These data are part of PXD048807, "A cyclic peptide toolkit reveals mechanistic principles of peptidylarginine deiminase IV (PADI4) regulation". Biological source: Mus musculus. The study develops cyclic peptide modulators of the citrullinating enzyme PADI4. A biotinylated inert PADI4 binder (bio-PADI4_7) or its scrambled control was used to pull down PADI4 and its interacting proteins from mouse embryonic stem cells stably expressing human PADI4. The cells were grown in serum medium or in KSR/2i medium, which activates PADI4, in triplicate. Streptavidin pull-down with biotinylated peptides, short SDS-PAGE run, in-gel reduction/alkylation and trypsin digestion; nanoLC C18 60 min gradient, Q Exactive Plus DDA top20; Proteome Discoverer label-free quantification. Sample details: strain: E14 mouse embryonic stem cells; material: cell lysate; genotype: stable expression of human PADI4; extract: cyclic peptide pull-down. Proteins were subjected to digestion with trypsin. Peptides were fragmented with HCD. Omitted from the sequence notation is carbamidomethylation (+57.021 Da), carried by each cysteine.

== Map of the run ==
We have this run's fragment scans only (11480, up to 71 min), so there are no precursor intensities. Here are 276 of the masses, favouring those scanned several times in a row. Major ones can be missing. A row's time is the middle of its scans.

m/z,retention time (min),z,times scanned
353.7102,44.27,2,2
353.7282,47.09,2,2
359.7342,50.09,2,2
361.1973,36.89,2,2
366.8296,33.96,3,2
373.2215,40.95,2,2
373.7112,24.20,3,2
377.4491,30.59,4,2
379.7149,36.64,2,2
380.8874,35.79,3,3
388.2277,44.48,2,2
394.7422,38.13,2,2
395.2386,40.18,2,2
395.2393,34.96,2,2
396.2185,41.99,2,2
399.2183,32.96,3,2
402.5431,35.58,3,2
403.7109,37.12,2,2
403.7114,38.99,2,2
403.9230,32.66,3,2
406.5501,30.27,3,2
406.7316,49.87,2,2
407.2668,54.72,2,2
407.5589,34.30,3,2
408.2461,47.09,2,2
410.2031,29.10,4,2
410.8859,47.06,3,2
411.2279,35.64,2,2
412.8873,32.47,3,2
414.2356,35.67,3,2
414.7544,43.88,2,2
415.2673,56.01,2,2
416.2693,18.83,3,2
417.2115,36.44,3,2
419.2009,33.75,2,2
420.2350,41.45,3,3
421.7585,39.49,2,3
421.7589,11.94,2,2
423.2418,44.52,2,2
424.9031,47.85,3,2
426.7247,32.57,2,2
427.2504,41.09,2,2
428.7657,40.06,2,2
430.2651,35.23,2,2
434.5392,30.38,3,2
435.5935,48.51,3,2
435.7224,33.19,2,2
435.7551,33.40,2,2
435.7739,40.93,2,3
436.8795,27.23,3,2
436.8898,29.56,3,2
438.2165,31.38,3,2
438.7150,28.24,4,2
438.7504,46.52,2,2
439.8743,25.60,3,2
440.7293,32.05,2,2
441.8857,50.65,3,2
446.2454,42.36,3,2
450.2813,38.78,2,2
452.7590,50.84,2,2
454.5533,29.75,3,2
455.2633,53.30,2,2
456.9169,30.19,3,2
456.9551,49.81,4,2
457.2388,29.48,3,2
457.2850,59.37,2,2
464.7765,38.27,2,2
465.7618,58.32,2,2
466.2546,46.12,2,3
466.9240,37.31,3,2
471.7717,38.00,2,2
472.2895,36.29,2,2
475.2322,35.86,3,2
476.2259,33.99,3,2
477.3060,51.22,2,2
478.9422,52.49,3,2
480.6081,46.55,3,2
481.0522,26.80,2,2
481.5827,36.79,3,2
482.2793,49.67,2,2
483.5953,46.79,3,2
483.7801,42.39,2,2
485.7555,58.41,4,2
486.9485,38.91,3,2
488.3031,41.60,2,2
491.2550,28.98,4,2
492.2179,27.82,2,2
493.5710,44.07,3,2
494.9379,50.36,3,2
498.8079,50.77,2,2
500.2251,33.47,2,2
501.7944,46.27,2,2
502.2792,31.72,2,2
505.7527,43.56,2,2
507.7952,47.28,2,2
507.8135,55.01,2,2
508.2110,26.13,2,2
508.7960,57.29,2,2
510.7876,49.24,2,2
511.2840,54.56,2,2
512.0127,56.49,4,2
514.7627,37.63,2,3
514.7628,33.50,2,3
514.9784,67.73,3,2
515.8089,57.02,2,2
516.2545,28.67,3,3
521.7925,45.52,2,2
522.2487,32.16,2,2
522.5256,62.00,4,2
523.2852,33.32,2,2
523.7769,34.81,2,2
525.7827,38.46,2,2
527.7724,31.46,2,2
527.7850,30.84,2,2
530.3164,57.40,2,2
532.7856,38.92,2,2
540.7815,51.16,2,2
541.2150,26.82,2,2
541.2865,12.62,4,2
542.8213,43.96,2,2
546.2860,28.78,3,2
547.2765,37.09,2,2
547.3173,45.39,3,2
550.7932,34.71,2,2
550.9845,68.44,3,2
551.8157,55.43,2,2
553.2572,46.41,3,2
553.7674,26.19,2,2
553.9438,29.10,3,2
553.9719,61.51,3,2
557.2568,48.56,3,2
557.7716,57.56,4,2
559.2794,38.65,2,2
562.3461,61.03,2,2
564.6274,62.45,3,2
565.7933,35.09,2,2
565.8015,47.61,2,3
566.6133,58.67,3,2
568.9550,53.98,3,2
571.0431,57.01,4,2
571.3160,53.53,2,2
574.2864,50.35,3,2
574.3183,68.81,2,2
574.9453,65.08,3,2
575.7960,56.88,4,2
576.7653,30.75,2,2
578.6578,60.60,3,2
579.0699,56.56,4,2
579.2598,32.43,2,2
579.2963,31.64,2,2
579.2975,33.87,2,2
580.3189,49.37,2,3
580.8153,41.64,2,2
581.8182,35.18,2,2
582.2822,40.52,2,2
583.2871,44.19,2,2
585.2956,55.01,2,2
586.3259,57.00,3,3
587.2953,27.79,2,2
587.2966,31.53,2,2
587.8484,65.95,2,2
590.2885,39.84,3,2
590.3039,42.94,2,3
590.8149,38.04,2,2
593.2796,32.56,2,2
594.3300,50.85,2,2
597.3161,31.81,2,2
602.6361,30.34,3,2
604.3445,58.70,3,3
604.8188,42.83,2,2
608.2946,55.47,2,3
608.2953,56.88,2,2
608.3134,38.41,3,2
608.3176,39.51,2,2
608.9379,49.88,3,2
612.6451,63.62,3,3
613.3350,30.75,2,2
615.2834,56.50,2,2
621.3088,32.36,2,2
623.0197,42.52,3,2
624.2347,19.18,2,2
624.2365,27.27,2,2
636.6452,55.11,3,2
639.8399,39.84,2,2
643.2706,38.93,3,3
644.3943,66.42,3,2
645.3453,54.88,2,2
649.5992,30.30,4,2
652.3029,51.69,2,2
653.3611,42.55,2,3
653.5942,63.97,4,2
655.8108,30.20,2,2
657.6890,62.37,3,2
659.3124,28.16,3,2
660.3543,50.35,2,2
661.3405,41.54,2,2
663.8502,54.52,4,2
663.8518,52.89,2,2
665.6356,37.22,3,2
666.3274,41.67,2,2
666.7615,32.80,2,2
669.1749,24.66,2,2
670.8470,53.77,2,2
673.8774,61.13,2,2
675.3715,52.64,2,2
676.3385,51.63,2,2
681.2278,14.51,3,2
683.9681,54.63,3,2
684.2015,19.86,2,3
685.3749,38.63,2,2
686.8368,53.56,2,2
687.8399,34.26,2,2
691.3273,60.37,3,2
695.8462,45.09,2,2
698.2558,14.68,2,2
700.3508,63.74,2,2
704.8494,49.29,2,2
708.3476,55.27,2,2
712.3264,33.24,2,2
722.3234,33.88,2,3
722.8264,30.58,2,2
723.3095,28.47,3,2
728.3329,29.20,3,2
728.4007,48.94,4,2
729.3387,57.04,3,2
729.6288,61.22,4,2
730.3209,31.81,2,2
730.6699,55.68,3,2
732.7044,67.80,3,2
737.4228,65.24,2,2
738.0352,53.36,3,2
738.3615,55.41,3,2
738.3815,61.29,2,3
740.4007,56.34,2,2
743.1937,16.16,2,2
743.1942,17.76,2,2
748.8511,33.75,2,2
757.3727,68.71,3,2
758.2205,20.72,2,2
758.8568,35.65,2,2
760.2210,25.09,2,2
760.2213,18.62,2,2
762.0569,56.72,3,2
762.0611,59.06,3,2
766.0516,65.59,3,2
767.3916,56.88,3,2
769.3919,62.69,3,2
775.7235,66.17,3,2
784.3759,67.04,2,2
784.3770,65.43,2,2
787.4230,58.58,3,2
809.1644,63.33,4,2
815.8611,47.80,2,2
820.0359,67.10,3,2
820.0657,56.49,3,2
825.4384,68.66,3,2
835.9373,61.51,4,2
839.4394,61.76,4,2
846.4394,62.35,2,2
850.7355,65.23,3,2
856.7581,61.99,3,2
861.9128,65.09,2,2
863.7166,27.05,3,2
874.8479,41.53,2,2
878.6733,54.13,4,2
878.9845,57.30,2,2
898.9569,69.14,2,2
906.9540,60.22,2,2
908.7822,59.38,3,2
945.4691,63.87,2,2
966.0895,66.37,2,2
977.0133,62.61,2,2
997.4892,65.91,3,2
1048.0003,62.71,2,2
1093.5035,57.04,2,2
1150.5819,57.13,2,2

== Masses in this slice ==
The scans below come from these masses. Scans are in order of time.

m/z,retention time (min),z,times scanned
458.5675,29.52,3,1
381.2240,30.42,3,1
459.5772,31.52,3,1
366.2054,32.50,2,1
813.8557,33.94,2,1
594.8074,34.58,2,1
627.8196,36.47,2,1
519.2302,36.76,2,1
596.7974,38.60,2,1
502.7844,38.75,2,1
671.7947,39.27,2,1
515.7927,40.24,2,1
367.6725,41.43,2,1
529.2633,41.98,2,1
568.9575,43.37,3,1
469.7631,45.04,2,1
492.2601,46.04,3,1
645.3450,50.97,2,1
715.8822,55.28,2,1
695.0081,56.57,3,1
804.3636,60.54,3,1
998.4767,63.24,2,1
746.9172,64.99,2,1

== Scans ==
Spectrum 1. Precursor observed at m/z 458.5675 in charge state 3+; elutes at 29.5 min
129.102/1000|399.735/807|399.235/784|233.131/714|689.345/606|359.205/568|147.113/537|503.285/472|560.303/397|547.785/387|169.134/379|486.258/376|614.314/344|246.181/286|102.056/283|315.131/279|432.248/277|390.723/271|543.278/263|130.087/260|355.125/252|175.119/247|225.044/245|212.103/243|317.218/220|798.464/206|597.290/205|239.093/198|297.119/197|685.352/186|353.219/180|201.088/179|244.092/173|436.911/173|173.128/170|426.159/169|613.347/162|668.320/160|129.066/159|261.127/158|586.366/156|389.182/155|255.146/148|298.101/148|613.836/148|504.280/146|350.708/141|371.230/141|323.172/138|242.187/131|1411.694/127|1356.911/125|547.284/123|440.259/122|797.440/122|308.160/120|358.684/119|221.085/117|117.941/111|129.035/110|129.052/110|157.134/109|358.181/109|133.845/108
What each peak is: y1 +K at 147.11, y2 +V at 246.18, y3 +A at 317.22, y4 +D at 432.25, y5 +Q at 560.30, y6 +E at 689.35, b2 +KL at 242.19, b3 +E at 371.23, b4 +D at 486.26, b5 +Q at 614.31, b6 +A at 685.35, y1-H2O at 129.10, y1-NH3 at 130.09, y5-NH3 at 543.28, b3-H2O at 353.22, b5-NH3 at 597.29, b6-NH3 at 668.32, internal DQA at 315.13, imm E at 102.06
Candidates:
#1 KLEDQAEQDAVK (99%)

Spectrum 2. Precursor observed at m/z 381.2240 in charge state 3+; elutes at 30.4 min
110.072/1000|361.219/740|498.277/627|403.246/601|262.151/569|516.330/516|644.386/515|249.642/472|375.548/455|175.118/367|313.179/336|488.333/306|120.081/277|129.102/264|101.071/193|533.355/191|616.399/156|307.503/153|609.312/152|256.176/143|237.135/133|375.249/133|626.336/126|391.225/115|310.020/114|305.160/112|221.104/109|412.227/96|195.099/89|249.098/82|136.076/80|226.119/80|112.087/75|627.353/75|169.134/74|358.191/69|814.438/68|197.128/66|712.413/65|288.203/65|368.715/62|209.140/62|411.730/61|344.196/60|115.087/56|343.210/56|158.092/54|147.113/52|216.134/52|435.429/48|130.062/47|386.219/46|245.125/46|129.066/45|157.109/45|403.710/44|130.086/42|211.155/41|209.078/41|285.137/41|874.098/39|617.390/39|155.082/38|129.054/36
What each peak is: y1 +R at 175.12, y2 +S at 262.15, y3 +V at 361.22, y4 +H at 498.28, y4++ at 249.64, y5 +Q at 626.34, b2 +RV at 256.18, b3 +F at 403.25, b4 +L at 516.33, b5 +Q at 644.39, b6++ +H at 391.23, y1-H2O at 157.11, y1-NH3 at 158.09, y2-NH3 at 245.13, y3-H2O at 343.21, y3-NH3 at 344.20, y5-NH3 at 609.31, y5-NH3++ at 305.16, b2-NH3++ at 120.08, b3-NH3 at 386.22, a3 at 375.25, a4 at 488.33, precursor-NH3+++ at 375.55, internal HV-CO at 209.14, internal HV at 237.14, imm Q at 101.07, imm H at 110.07, imm R-NH3 at 112.09
Candidates:
#1 RVFLQHVSR (99%)

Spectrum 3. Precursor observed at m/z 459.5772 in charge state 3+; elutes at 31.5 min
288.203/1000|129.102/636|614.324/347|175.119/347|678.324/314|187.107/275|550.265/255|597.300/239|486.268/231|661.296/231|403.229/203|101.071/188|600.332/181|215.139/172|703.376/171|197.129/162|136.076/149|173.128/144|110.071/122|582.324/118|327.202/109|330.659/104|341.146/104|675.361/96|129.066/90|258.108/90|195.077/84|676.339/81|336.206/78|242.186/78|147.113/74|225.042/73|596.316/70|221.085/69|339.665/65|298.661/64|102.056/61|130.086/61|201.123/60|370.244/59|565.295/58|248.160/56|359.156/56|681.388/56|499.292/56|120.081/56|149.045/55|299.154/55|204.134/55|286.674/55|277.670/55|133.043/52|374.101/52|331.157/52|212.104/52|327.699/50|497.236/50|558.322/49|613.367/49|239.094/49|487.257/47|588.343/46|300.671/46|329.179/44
What each peak is: y1 +R at 175.12, y2 +I at 288.20, y3 +D at 403.23, y4 +M[+15.9949] at 550.27, y5 +Q at 678.32, y5++ at 339.67, b2 +LK at 242.19, b3 +Q at 370.24, b4 +E at 499.29, b5 +T at 600.33, b5++ at 300.67, y4-CH4SO at 486.27, y5-CH4SO at 614.32, y5-NH3 at 661.30, y5-H2O++ at 330.66, b5-H2O at 582.32, b6-H2O at 681.39, internal QET-H2O at 341.15, internal QET at 359.16, imm Q at 101.07, imm E at 102.06
Candidates:
#1 LKQETVQM[+15.9949]DIR (99%)

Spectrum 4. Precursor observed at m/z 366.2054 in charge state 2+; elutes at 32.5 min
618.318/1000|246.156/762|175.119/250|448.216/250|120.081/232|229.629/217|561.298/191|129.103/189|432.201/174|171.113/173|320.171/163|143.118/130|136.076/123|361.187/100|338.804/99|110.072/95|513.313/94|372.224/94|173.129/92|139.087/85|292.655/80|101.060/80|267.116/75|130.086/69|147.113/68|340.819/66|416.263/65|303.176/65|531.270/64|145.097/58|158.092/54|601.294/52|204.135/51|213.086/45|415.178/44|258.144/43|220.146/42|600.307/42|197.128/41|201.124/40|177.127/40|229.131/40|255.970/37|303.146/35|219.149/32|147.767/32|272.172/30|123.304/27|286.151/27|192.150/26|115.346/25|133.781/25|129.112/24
What each peak is: y1 +R at 175.12, y2 +A at 246.16, y3 +D at 361.19, y4 +S at 448.22, y5 +L at 561.30, y6 +G at 618.32, b2 +IG at 171.11, y1-NH3 at 158.09, y2-NH3 at 229.13, y6-H2O at 600.31, y6-NH3 at 601.29, a2 at 143.12, internal LS-CO at 173.13, internal LS at 201.12, internal GLS at 258.14, imm R at 129.11
Candidates:
#1 IGLSDAR (99%)

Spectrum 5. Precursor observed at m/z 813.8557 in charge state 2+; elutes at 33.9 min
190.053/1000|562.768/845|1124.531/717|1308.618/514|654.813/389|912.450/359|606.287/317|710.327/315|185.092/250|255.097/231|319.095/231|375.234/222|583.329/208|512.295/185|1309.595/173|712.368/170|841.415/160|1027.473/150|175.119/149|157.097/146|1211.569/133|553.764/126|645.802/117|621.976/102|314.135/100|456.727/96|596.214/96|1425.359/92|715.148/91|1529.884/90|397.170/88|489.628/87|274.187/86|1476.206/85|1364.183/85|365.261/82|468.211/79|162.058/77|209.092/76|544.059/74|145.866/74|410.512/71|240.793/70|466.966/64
What each peak is: y1 +R at 175.12, y2 +V at 274.19, y3 +T at 375.23, y4 +H at 512.30, y5 +A at 583.33, y6 +E at 712.37, y7 +E at 841.42, y8 +A at 912.45, y8++ at 456.73, y9 +D at 1027.47, y10 +P at 1124.53, y10++ at 562.77, y11 +S at 1211.57, y11++ at 606.29, y12 +P at 1308.62, y12++ at 654.81, b1 +[+42.0106]-M[+15.9949] at 190.05, b2 +E at 319.10, y10-H2O++ at 553.76, y12-H2O++ at 645.80, y13-H2O++ at 710.33, b2-CH4SO at 255.10, a1 at 162.06, internal PS-CO at 157.10, internal PS at 185.09, internal EPS at 314.14, internal PSPD at 397.17, internal PSPDA at 468.21
Candidates:
#1 [+42.0106]-M[+15.9949]EPSPDAEEAHTVR (99%)

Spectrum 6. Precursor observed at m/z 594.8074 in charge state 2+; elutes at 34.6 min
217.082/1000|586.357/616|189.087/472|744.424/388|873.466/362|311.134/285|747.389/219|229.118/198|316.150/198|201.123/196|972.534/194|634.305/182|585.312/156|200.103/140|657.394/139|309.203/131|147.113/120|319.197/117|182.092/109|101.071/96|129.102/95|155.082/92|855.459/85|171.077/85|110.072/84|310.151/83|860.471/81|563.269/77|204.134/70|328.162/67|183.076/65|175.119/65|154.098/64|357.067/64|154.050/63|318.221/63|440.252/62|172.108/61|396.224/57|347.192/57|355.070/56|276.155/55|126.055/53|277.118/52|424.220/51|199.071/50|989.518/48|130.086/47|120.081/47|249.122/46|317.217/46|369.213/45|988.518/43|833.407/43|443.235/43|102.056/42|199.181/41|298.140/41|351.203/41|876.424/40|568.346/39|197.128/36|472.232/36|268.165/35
What each peak is: y1 +K at 147.11, y3 +TA at 319.20, y6 +PGL at 586.36, y7 +A at 657.39, y8 +S at 744.42, y9 +E at 873.47, y10 +V at 972.53, b2 +SE at 217.08, b3 +V at 316.15, y1-H2O at 129.10, y1-NH3 at 130.09, y2-NH3 at 201.12, y6-H2O at 568.35, y9-H2O at 855.46, b2-H2O at 199.07, b3-H2O at 298.14, a2 at 189.09, internal PG at 155.08, internal EV at 229.12, internal PGL at 268.17, internal PGLT at 369.21, internal PGLTA at 440.25, imm E at 102.06
Candidates:
#1 SEVESAPGLTAK (99%)

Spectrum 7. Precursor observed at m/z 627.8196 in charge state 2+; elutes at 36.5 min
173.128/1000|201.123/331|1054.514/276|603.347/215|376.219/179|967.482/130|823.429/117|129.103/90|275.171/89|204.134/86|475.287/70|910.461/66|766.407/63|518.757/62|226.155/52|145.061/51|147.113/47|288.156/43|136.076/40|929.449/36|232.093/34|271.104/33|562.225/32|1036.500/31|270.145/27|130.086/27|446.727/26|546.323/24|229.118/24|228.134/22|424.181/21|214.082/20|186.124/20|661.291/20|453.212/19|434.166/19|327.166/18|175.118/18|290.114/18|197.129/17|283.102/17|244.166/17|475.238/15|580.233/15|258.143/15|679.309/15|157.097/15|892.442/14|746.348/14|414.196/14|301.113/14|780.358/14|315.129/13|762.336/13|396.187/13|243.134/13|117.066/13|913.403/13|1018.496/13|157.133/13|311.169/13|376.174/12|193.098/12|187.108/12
What each peak is: y1 +K at 147.11, y2 +G at 204.13, y3 +A at 275.17, y4 +T at 376.22, y5 +V at 475.29, y6 +A at 546.32, y7 +G at 603.35, y8 +Y at 766.41, y9 +G at 823.43, y10 +S at 910.46, y11 +G at 967.48, y12 +S at 1054.51, b2 +SL at 201.12, b3 +S at 288.16, b9 at 780.36, y1-H2O at 129.10, y1-NH3 at 130.09, y2-H2O at 186.12, y2-NH3 at 187.11, y3-NH3 at 258.14, y10-H2O at 892.44, y10-H2O++ at 446.73, y11-H2O++ at 475.24, y12-H2O at 1036.50, y12-H2O++ at 518.76, b3-H2O at 270.15, b4-H2O at 327.17, b5-H2O at 414.20, b9-H2O at 762.34, a2 at 173.13, internal SG-CO at 117.07, internal SG at 145.06, internal SGS-H2O at 214.08, internal GAV at 228.13, internal SGS at 232.09, imm Y at 136.08
Candidates:
#1 SLSGSGYGAVTAGK (99%)

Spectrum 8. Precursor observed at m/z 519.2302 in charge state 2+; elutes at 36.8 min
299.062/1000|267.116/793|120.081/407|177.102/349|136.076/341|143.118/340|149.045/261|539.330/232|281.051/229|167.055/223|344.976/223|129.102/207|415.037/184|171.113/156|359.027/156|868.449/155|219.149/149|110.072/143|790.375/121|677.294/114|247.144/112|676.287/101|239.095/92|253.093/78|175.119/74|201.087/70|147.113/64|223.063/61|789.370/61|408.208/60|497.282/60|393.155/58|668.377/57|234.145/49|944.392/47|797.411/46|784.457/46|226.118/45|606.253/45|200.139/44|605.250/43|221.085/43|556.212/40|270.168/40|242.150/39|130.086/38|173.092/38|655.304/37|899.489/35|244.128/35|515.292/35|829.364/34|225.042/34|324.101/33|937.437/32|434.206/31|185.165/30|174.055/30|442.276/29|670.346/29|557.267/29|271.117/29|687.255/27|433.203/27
What each peak is: y1 +R at 175.12, y3 +EE at 433.20, b5 at 605.25
Candidates:
#1 KSMEEEER (75%)
Looks chimeric with: AVAEEPPGLR (2+), giving b2 at 171.11, b3 at 242.15, y4 at 442.28, y5 at 539.33, y6 at 668.38, y7 at 797.41, y8 at 868.45

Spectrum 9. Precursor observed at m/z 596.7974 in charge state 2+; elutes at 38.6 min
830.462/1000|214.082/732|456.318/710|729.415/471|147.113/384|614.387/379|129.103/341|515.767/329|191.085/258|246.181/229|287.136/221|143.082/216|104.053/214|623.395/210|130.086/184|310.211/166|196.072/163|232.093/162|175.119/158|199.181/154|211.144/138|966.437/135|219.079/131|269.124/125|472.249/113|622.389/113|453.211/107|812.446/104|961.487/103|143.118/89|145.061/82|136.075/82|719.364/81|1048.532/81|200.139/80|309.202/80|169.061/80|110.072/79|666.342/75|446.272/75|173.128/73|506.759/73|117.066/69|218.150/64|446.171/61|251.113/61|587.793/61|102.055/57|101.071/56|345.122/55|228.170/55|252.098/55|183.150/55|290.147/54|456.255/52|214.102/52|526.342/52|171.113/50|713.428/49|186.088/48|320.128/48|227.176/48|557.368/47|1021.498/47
What each peak is: y1 +K at 147.11, y2 +V at 246.18, y4 +PL at 456.32, y5 +T at 557.37, y6 +G at 614.39, y7 +D at 729.42, y8 +T at 830.46, y10 +SM at 1048.53, b2 +GS at 145.06, b3 +S at 232.09, y1-H2O at 129.10, y1-NH3 at 130.09, y2-H2O at 228.17, y8-H2O at 812.45, y9-H2O++ at 472.25, y10-H2O++ at 515.77, b3-H2O at 214.08, b4-H2O at 345.12, b5-H2O at 446.17, a2 at 117.07, precursor-H2O++ at 587.79, internal PL-CO at 183.15, internal SM-CO at 191.09, internal PL at 211.14, internal SM at 219.08, internal PLV at 310.21, internal SMT at 320.13, imm M at 104.05
Candidates:
#1 GSSMTDGTPLVK (99%)

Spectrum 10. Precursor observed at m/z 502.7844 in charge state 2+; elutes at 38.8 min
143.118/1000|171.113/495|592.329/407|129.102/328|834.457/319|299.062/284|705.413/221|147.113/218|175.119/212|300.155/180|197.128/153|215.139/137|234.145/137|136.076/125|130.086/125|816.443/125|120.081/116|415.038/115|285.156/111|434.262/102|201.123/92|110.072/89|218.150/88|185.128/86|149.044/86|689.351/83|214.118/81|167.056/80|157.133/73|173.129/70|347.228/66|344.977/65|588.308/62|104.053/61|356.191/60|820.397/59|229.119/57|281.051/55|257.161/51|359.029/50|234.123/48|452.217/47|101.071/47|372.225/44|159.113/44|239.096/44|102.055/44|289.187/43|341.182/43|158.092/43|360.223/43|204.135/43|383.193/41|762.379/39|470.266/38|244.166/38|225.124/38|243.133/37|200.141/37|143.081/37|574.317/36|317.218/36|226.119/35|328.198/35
What each peak is: y1 +K at 147.11, y2 +S at 234.15, y3 +L at 347.23, y4 +S at 434.26, y6 +GT at 592.33, y7 +I at 705.41, y8 +E at 834.46, b2 +AV at 171.11, b3 +E at 300.16, y1-H2O at 129.10, y1-NH3 at 130.09, y6-H2O at 574.32, y8-H2O at 816.44, a2 at 143.12, internal SL-CO at 173.13, internal SL at 201.12, internal EI-CO at 215.14, internal EI-H2O at 225.12, internal VE at 229.12, internal EI at 243.13, imm E at 102.06
Candidates:
#1 AVEIGTSLSK (99%)

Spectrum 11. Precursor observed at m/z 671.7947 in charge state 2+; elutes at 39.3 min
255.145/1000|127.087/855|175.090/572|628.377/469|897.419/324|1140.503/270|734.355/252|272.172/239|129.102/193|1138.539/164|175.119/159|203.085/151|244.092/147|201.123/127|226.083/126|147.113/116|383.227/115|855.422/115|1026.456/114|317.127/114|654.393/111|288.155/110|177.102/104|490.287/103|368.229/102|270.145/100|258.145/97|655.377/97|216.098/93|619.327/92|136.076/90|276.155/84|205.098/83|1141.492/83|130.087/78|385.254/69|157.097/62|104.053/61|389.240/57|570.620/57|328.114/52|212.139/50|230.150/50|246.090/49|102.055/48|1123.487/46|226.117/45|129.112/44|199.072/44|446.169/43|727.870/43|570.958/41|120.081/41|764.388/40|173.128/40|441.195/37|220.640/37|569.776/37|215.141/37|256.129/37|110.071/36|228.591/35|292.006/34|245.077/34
What each peak is: y1 +K at 147.11, y2 +E at 276.16, y3 +L at 389.24, y4 +T at 490.29, y5 +E at 619.33, y6 +D at 734.36, y7 +Y at 897.42, y8 +E at 1026.46, y9 +N at 1140.50, b2 +AM at 203.09, b3 +N at 317.13, b4 +E at 446.17, y1-H2O at 129.10, y1-NH3 at 130.09, y2-H2O at 258.15, y9-NH3 at 1123.49, a2 at 175.09, imm E at 102.06, imm M at 104.05, imm Y at 136.08
Candidates:
#1 AMNEYDETLEK (99%)

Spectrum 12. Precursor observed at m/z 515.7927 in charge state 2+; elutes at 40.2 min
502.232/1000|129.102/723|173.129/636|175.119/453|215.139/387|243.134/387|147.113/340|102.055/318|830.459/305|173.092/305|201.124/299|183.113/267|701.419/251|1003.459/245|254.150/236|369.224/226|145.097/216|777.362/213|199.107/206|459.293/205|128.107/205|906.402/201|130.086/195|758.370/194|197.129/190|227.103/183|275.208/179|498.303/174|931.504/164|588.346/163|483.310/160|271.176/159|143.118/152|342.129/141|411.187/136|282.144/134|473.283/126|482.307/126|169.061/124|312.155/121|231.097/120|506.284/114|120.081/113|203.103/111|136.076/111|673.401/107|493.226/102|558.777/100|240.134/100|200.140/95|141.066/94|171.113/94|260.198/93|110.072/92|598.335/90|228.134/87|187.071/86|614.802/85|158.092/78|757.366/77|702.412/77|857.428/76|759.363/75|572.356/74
What each peak is: y1 +K at 147.11, y2 +L at 260.20, y4 +AQ at 459.29, y6 +LE at 701.42, y7 +E at 830.46, y8 +T at 931.50, b2 +VT at 201.12, y1-H2O at 129.10, y1-NH3 at 130.09, b2-H2O at 183.11, b3-H2O at 312.16, a2 at 173.13, imm E at 102.06
Candidates:
#1 VTELEAQLK (99%)

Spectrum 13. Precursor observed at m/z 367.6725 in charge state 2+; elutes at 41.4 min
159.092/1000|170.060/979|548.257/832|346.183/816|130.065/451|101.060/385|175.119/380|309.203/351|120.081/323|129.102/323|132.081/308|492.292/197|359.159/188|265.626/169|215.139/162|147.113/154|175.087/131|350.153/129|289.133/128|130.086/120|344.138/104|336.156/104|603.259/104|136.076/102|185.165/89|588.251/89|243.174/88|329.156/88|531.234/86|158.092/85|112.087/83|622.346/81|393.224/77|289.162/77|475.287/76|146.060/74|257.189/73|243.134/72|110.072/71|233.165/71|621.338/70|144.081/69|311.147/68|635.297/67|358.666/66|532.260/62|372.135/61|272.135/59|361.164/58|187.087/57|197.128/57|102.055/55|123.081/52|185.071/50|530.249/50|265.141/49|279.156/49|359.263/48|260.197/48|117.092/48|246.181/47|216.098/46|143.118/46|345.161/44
What each peak is: none
Candidates: not identified

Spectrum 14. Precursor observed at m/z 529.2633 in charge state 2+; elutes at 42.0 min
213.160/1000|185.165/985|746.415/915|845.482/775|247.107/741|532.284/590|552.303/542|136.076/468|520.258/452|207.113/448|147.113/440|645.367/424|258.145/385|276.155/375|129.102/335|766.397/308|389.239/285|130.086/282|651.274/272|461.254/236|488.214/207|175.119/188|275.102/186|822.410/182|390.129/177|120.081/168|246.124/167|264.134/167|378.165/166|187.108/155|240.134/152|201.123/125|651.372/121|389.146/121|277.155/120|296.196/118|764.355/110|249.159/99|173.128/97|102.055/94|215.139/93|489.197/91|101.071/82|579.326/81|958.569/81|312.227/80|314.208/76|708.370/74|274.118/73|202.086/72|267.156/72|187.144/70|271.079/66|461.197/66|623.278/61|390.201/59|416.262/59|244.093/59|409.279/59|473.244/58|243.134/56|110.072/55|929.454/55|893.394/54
What each peak is: y1 +K at 147.11, y2 +E at 276.16, y3 +L at 389.24, y4 +Y at 552.30, y5 +V at 651.37, y6 +D at 766.40, y7 +Y at 929.45, y1-H2O at 129.10, y1-NH3 at 130.09, y2-H2O at 258.15, b2-H2O at 274.12, b2-NH3 at 275.10, b3-H2O at 389.15, b3-NH3 at 390.13, b4-H2O at 488.21, b4-NH3 at 489.20, b5-H2O at 651.27, b6-H2O at 764.36, a1 at 101.07, a2 at 264.13, precursor-H2O++ at 520.26, internal YDV at 378.17, imm E at 102.06, imm Y at 136.08
Candidates:
#1 QYDVYLEK (99%)
Looks chimeric with: VLVTLAAQSR (2+), giving y1 at 175.12, b2 at 213.16, b3 at 312.23, y5 at 532.28, y6 at 645.37, y7 at 746.42, y8 at 845.48, y9 at 958.57

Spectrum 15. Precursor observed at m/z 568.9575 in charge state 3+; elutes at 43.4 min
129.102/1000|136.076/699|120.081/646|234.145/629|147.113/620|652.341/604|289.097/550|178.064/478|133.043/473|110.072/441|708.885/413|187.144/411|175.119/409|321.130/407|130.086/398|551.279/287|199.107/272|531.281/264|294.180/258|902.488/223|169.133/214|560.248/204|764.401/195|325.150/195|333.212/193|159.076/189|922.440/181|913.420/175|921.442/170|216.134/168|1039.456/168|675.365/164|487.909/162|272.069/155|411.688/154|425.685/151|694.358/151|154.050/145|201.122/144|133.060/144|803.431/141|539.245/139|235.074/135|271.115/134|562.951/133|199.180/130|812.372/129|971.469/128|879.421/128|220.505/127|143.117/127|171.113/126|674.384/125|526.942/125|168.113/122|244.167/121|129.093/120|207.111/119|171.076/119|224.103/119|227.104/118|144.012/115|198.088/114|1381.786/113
What each peak is: y1 +K at 147.11, y2 +S at 234.15, y3 +V at 333.21, y6 +DNL at 675.37, y9++ +TER at 531.28, y11++ +LE at 652.34, y12++ +L at 708.89, b2 +CQ at 289.10, y1-H2O at 129.10, y1-NH3 at 130.09, y2-H2O at 216.13, y13-NH3++ at 764.40, b2-NH3 at 272.07, a1 at 133.04, precursor-H2O+++ at 562.95
Candidates:
#1 CQLLETERDNLVSK (99%)

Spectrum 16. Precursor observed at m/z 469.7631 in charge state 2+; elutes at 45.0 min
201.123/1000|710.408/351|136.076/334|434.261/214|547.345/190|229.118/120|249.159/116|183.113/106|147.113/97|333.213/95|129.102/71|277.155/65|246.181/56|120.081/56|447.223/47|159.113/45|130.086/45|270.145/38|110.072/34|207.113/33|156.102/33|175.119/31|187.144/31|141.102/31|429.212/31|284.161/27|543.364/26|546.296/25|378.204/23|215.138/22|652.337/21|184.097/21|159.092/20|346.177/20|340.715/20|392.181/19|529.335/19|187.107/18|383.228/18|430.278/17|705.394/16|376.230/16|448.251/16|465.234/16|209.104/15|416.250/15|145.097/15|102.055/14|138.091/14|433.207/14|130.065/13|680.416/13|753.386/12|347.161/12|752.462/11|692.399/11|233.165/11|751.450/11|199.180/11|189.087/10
What each peak is: y1 +K at 147.11, y2 +V at 246.18, y3 +S at 333.21, y4 +T at 434.26, y5 +I at 547.35, y6 +Y at 710.41, b2 +DL at 229.12, b3 +Y at 392.18, y1-H2O at 129.10, y1-NH3 at 130.09, y4-H2O at 416.25, y5-H2O at 529.34, y6-H2O at 692.40, a2 at 201.12, internal SV-CO at 159.11, internal SV at 187.11, internal IT-CO at 187.14, internal TS at 189.09, internal IT at 215.14, internal LY-CO at 249.16, internal LY at 277.16, internal YIT at 378.20, internal YITS at 465.23, imm Y at 136.08
Candidates:
#1 DLYITSVK (99%)

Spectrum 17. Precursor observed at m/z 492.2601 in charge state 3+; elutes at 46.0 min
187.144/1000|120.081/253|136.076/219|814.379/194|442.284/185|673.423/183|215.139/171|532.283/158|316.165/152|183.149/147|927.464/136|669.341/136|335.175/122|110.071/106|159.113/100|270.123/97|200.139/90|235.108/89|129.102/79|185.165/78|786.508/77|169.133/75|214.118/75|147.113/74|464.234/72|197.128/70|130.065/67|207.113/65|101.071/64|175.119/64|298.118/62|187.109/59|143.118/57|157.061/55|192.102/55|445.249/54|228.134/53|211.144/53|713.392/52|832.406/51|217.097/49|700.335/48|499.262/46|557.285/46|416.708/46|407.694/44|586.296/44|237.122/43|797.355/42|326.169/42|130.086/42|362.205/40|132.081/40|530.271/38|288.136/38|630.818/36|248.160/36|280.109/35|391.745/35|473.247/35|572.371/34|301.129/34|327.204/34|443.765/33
What each peak is: y1 +K at 147.11, y2 +T at 248.16, y4 +HN at 499.26, y5 +S at 586.30, y6 +N at 700.34, y7 +N at 814.38, y7++ at 407.69, y8 +I at 927.46, y8++ at 464.23, y11++ +FSV at 630.82, b2 +TL at 215.14, b3 +F at 362.21, b10++ at 557.29, y1-H2O at 129.10, y1-NH3 at 130.09, y7-NH3 at 797.36, b2-H2O at 197.13, a2 at 187.14, internal SV-CO at 159.11, internal SV at 187.11, internal IN-CO at 200.14, internal FS-CO at 207.11, internal FS-H2O at 217.10, internal IN at 228.13, internal FS at 235.11, internal VIN at 327.20, imm H at 110.07, imm F at 120.08
Candidates:
#1 TLFSVINNSHNTK (99%)

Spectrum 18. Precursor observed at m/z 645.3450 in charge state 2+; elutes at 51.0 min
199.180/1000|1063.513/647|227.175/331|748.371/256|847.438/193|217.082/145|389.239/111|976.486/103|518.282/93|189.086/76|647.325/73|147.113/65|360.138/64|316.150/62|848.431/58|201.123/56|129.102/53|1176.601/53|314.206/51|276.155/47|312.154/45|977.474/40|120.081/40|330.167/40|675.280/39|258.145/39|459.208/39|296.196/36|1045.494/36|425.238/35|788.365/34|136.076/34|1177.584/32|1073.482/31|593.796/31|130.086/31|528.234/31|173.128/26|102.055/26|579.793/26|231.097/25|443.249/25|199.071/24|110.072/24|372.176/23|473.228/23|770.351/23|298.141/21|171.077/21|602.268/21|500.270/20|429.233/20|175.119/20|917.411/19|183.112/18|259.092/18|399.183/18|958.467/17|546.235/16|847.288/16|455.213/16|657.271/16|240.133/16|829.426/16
What each peak is: y1 +K at 147.11, y2 +E at 276.16, y3 +L at 389.24, y4 +E at 518.28, y5 +E at 647.33, y6 +T at 748.37, y7 +V at 847.44, y8 +E at 976.49, y9 +S at 1063.51, y10 +L at 1176.60, b2 +LL at 227.18, b3 +S at 314.21, b4 +E at 443.25, y1-H2O at 129.10, y1-NH3 at 130.09, y2-H2O at 258.15, y4-H2O at 500.27, y7-H2O at 829.43, y8-H2O at 958.47, y9-H2O at 1045.49, y10-H2O++ at 579.79, b3-H2O at 296.20, b4-H2O at 425.24, a2 at 199.18, internal LS-CO at 173.13, internal LS-H2O at 183.11, internal SE-CO at 189.09, internal SE-H2O at 199.07, internal LS at 201.12, internal SE at 217.08, internal TE at 231.10, internal EE at 259.09, internal SEV-H2O at 298.14, internal LSE-H2O at 312.15, internal SEV at 316.15, internal LSE at 330.17, internal TEE at 360.14, internal EEL at 372.18, internal LSEV at 429.23, internal EVTE at 459.21, imm E at 102.06
Candidates:
#1 LLSEVTEELEK (99%)

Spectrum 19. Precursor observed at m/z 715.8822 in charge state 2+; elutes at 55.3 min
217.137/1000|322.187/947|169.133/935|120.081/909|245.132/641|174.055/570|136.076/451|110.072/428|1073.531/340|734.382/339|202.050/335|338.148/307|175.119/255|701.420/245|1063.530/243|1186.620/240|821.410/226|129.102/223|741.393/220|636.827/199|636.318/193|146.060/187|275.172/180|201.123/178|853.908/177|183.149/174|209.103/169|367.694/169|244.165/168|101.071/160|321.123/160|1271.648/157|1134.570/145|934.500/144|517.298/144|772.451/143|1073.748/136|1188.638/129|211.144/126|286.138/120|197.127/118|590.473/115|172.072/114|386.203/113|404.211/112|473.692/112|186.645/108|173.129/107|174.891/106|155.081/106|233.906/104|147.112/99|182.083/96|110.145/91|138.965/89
What each peak is: y1 +K at 147.11, y2 +Q at 275.17, y3 +E at 404.21, y4 +L at 517.30, y6 +AL at 701.42, y7 +A at 772.45, y10 +GDE at 1073.53, y11 +L at 1186.62, b2 +IM at 245.13, y1-H2O at 129.10, y3-H2O at 386.20, a2 at 217.14, internal LGD at 286.14, imm Q at 101.07
Candidates:
#1 IMLGDEAALLEQK (99%)

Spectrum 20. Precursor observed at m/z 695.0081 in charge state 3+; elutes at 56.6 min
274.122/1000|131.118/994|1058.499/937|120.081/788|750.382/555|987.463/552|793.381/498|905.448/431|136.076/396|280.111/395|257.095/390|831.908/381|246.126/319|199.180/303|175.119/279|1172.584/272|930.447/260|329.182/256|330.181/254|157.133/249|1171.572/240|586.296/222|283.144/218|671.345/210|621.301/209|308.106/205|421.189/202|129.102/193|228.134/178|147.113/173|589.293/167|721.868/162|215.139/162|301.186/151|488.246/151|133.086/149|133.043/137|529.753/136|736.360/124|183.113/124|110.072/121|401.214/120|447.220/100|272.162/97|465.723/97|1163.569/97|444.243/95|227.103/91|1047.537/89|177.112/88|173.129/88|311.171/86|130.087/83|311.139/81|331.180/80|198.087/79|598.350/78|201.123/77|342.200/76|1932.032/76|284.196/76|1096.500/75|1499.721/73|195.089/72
What each peak is: y1 +R at 175.12, y3 +PE at 401.21, y4 +S at 488.25, y5 +T at 589.29, y6 +F at 736.36, y7 +G at 793.38, y8 +H at 930.45, y8++ at 465.72, y9 +G at 987.46, y10 +A at 1058.50, y10++ at 529.75, y11++ +I at 586.30, y13++ +GL at 671.35, y14++ +T at 721.87, y15++ +G at 750.38, y16++ +Y at 831.91, y17++ +F at 905.45, b2 +LC at 274.12, b3 +F at 421.19, a2 at 246.13, internal GH at 195.09, internal PE at 227.10, internal TGL at 272.16, internal CF-CO at 280.11, internal FY-CO at 283.14, internal GLI at 284.20, internal CF at 308.11, internal FY at 311.14, internal GTGL at 329.18, imm H at 110.07, imm F at 120.08, imm C(cam) at 133.04, imm Y at 136.08
Candidates:
#1 LCFYGTGLIAGHGFTSPER (99%)

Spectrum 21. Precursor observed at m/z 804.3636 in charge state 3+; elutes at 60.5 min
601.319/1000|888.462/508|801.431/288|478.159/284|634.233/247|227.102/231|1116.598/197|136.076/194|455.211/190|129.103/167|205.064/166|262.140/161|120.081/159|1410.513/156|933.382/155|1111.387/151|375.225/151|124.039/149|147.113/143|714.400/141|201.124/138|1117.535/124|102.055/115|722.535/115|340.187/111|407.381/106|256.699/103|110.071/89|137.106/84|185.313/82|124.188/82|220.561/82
What each peak is: y1 +K at 147.11, y2 +D at 262.14, y3 +I at 375.23, y5 +PE at 601.32, y6 +L at 714.40, y7 +S at 801.43, y8 +S at 888.46, y10 +DL at 1116.60, b2 +GM[+15.9949] at 205.06, b5 +SAD at 478.16, b10 at 1111.39, b13 +LAD at 1410.51, y1-H2O at 129.10, internal LS at 201.12, internal PE at 227.10, internal LPE at 340.19, internal PEID at 455.21, internal PEEYD at 634.23, imm E at 102.06, imm Y at 136.08
Candidates:
#1 GM[+15.9949]SADPEEYDLADLSSLPEIDK (99%)

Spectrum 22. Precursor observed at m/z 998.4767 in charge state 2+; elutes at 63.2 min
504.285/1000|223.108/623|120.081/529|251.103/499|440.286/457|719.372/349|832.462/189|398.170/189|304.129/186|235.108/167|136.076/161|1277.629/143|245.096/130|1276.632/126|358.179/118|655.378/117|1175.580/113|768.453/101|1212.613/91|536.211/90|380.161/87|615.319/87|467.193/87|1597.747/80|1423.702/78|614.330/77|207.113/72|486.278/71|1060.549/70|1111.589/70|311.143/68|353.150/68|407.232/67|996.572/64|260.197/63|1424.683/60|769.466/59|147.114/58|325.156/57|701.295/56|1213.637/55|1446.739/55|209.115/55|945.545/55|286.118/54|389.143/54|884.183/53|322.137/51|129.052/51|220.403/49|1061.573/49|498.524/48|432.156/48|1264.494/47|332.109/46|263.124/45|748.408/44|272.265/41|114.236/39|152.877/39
What each peak is: none
Candidates: no reliable match

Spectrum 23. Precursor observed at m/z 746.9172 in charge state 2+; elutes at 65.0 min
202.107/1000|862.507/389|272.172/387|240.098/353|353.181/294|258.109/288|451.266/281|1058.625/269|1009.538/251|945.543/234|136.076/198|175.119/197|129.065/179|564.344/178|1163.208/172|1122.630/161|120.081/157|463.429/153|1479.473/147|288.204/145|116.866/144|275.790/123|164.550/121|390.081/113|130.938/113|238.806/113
What each peak is: y1 +R at 175.12, y2 +L at 288.20, y3 +Y at 451.27, y4 +L at 564.34, y7 +NAL at 862.51, y8 +M[+15.9949] at 1009.54, y9 +L at 1122.63, b2 +EQ at 258.11, y8-CH4SO at 945.54, b2-H2O at 240.10, b3-H2O at 353.18, imm Y at 136.08
Candidates:
#1 EQLLM[+15.9949]NALLYLR (90%)

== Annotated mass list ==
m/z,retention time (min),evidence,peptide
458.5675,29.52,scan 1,KLEDQAEQDAVK
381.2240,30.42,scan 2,RVFLQHVSR
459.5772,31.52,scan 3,LKQETVQM[+15.9949]DIR
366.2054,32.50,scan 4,IGLSDAR
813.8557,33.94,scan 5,[+42.0106]-M[+15.9949]EPSPDAEEAHTVR
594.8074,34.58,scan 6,SEVESAPGLTAK
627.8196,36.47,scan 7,SLSGSGYGAVTAGK
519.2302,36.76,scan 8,KSMEEEER (uncertain)
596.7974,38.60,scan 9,GSSMTDGTPLVK
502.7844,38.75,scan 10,AVEIGTSLSK
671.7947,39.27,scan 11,AMNEYDETLEK
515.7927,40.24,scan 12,VTELEAQLK
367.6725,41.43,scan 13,unknown
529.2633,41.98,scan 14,QYDVYLEK
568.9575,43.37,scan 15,CQLLETERDNLVSK
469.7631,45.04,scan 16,DLYITSVK
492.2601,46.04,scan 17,TLFSVINNSHNTK
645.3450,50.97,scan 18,LLSEVTEELEK
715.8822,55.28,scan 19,IMLGDEAALLEQK
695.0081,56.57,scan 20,LCFYGTGLIAGHGFTSPER
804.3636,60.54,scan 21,GM[+15.9949]SADPEEYDLADLSSLPEIDK
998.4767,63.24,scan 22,unknown
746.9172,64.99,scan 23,EQLLM[+15.9949]NALLYLR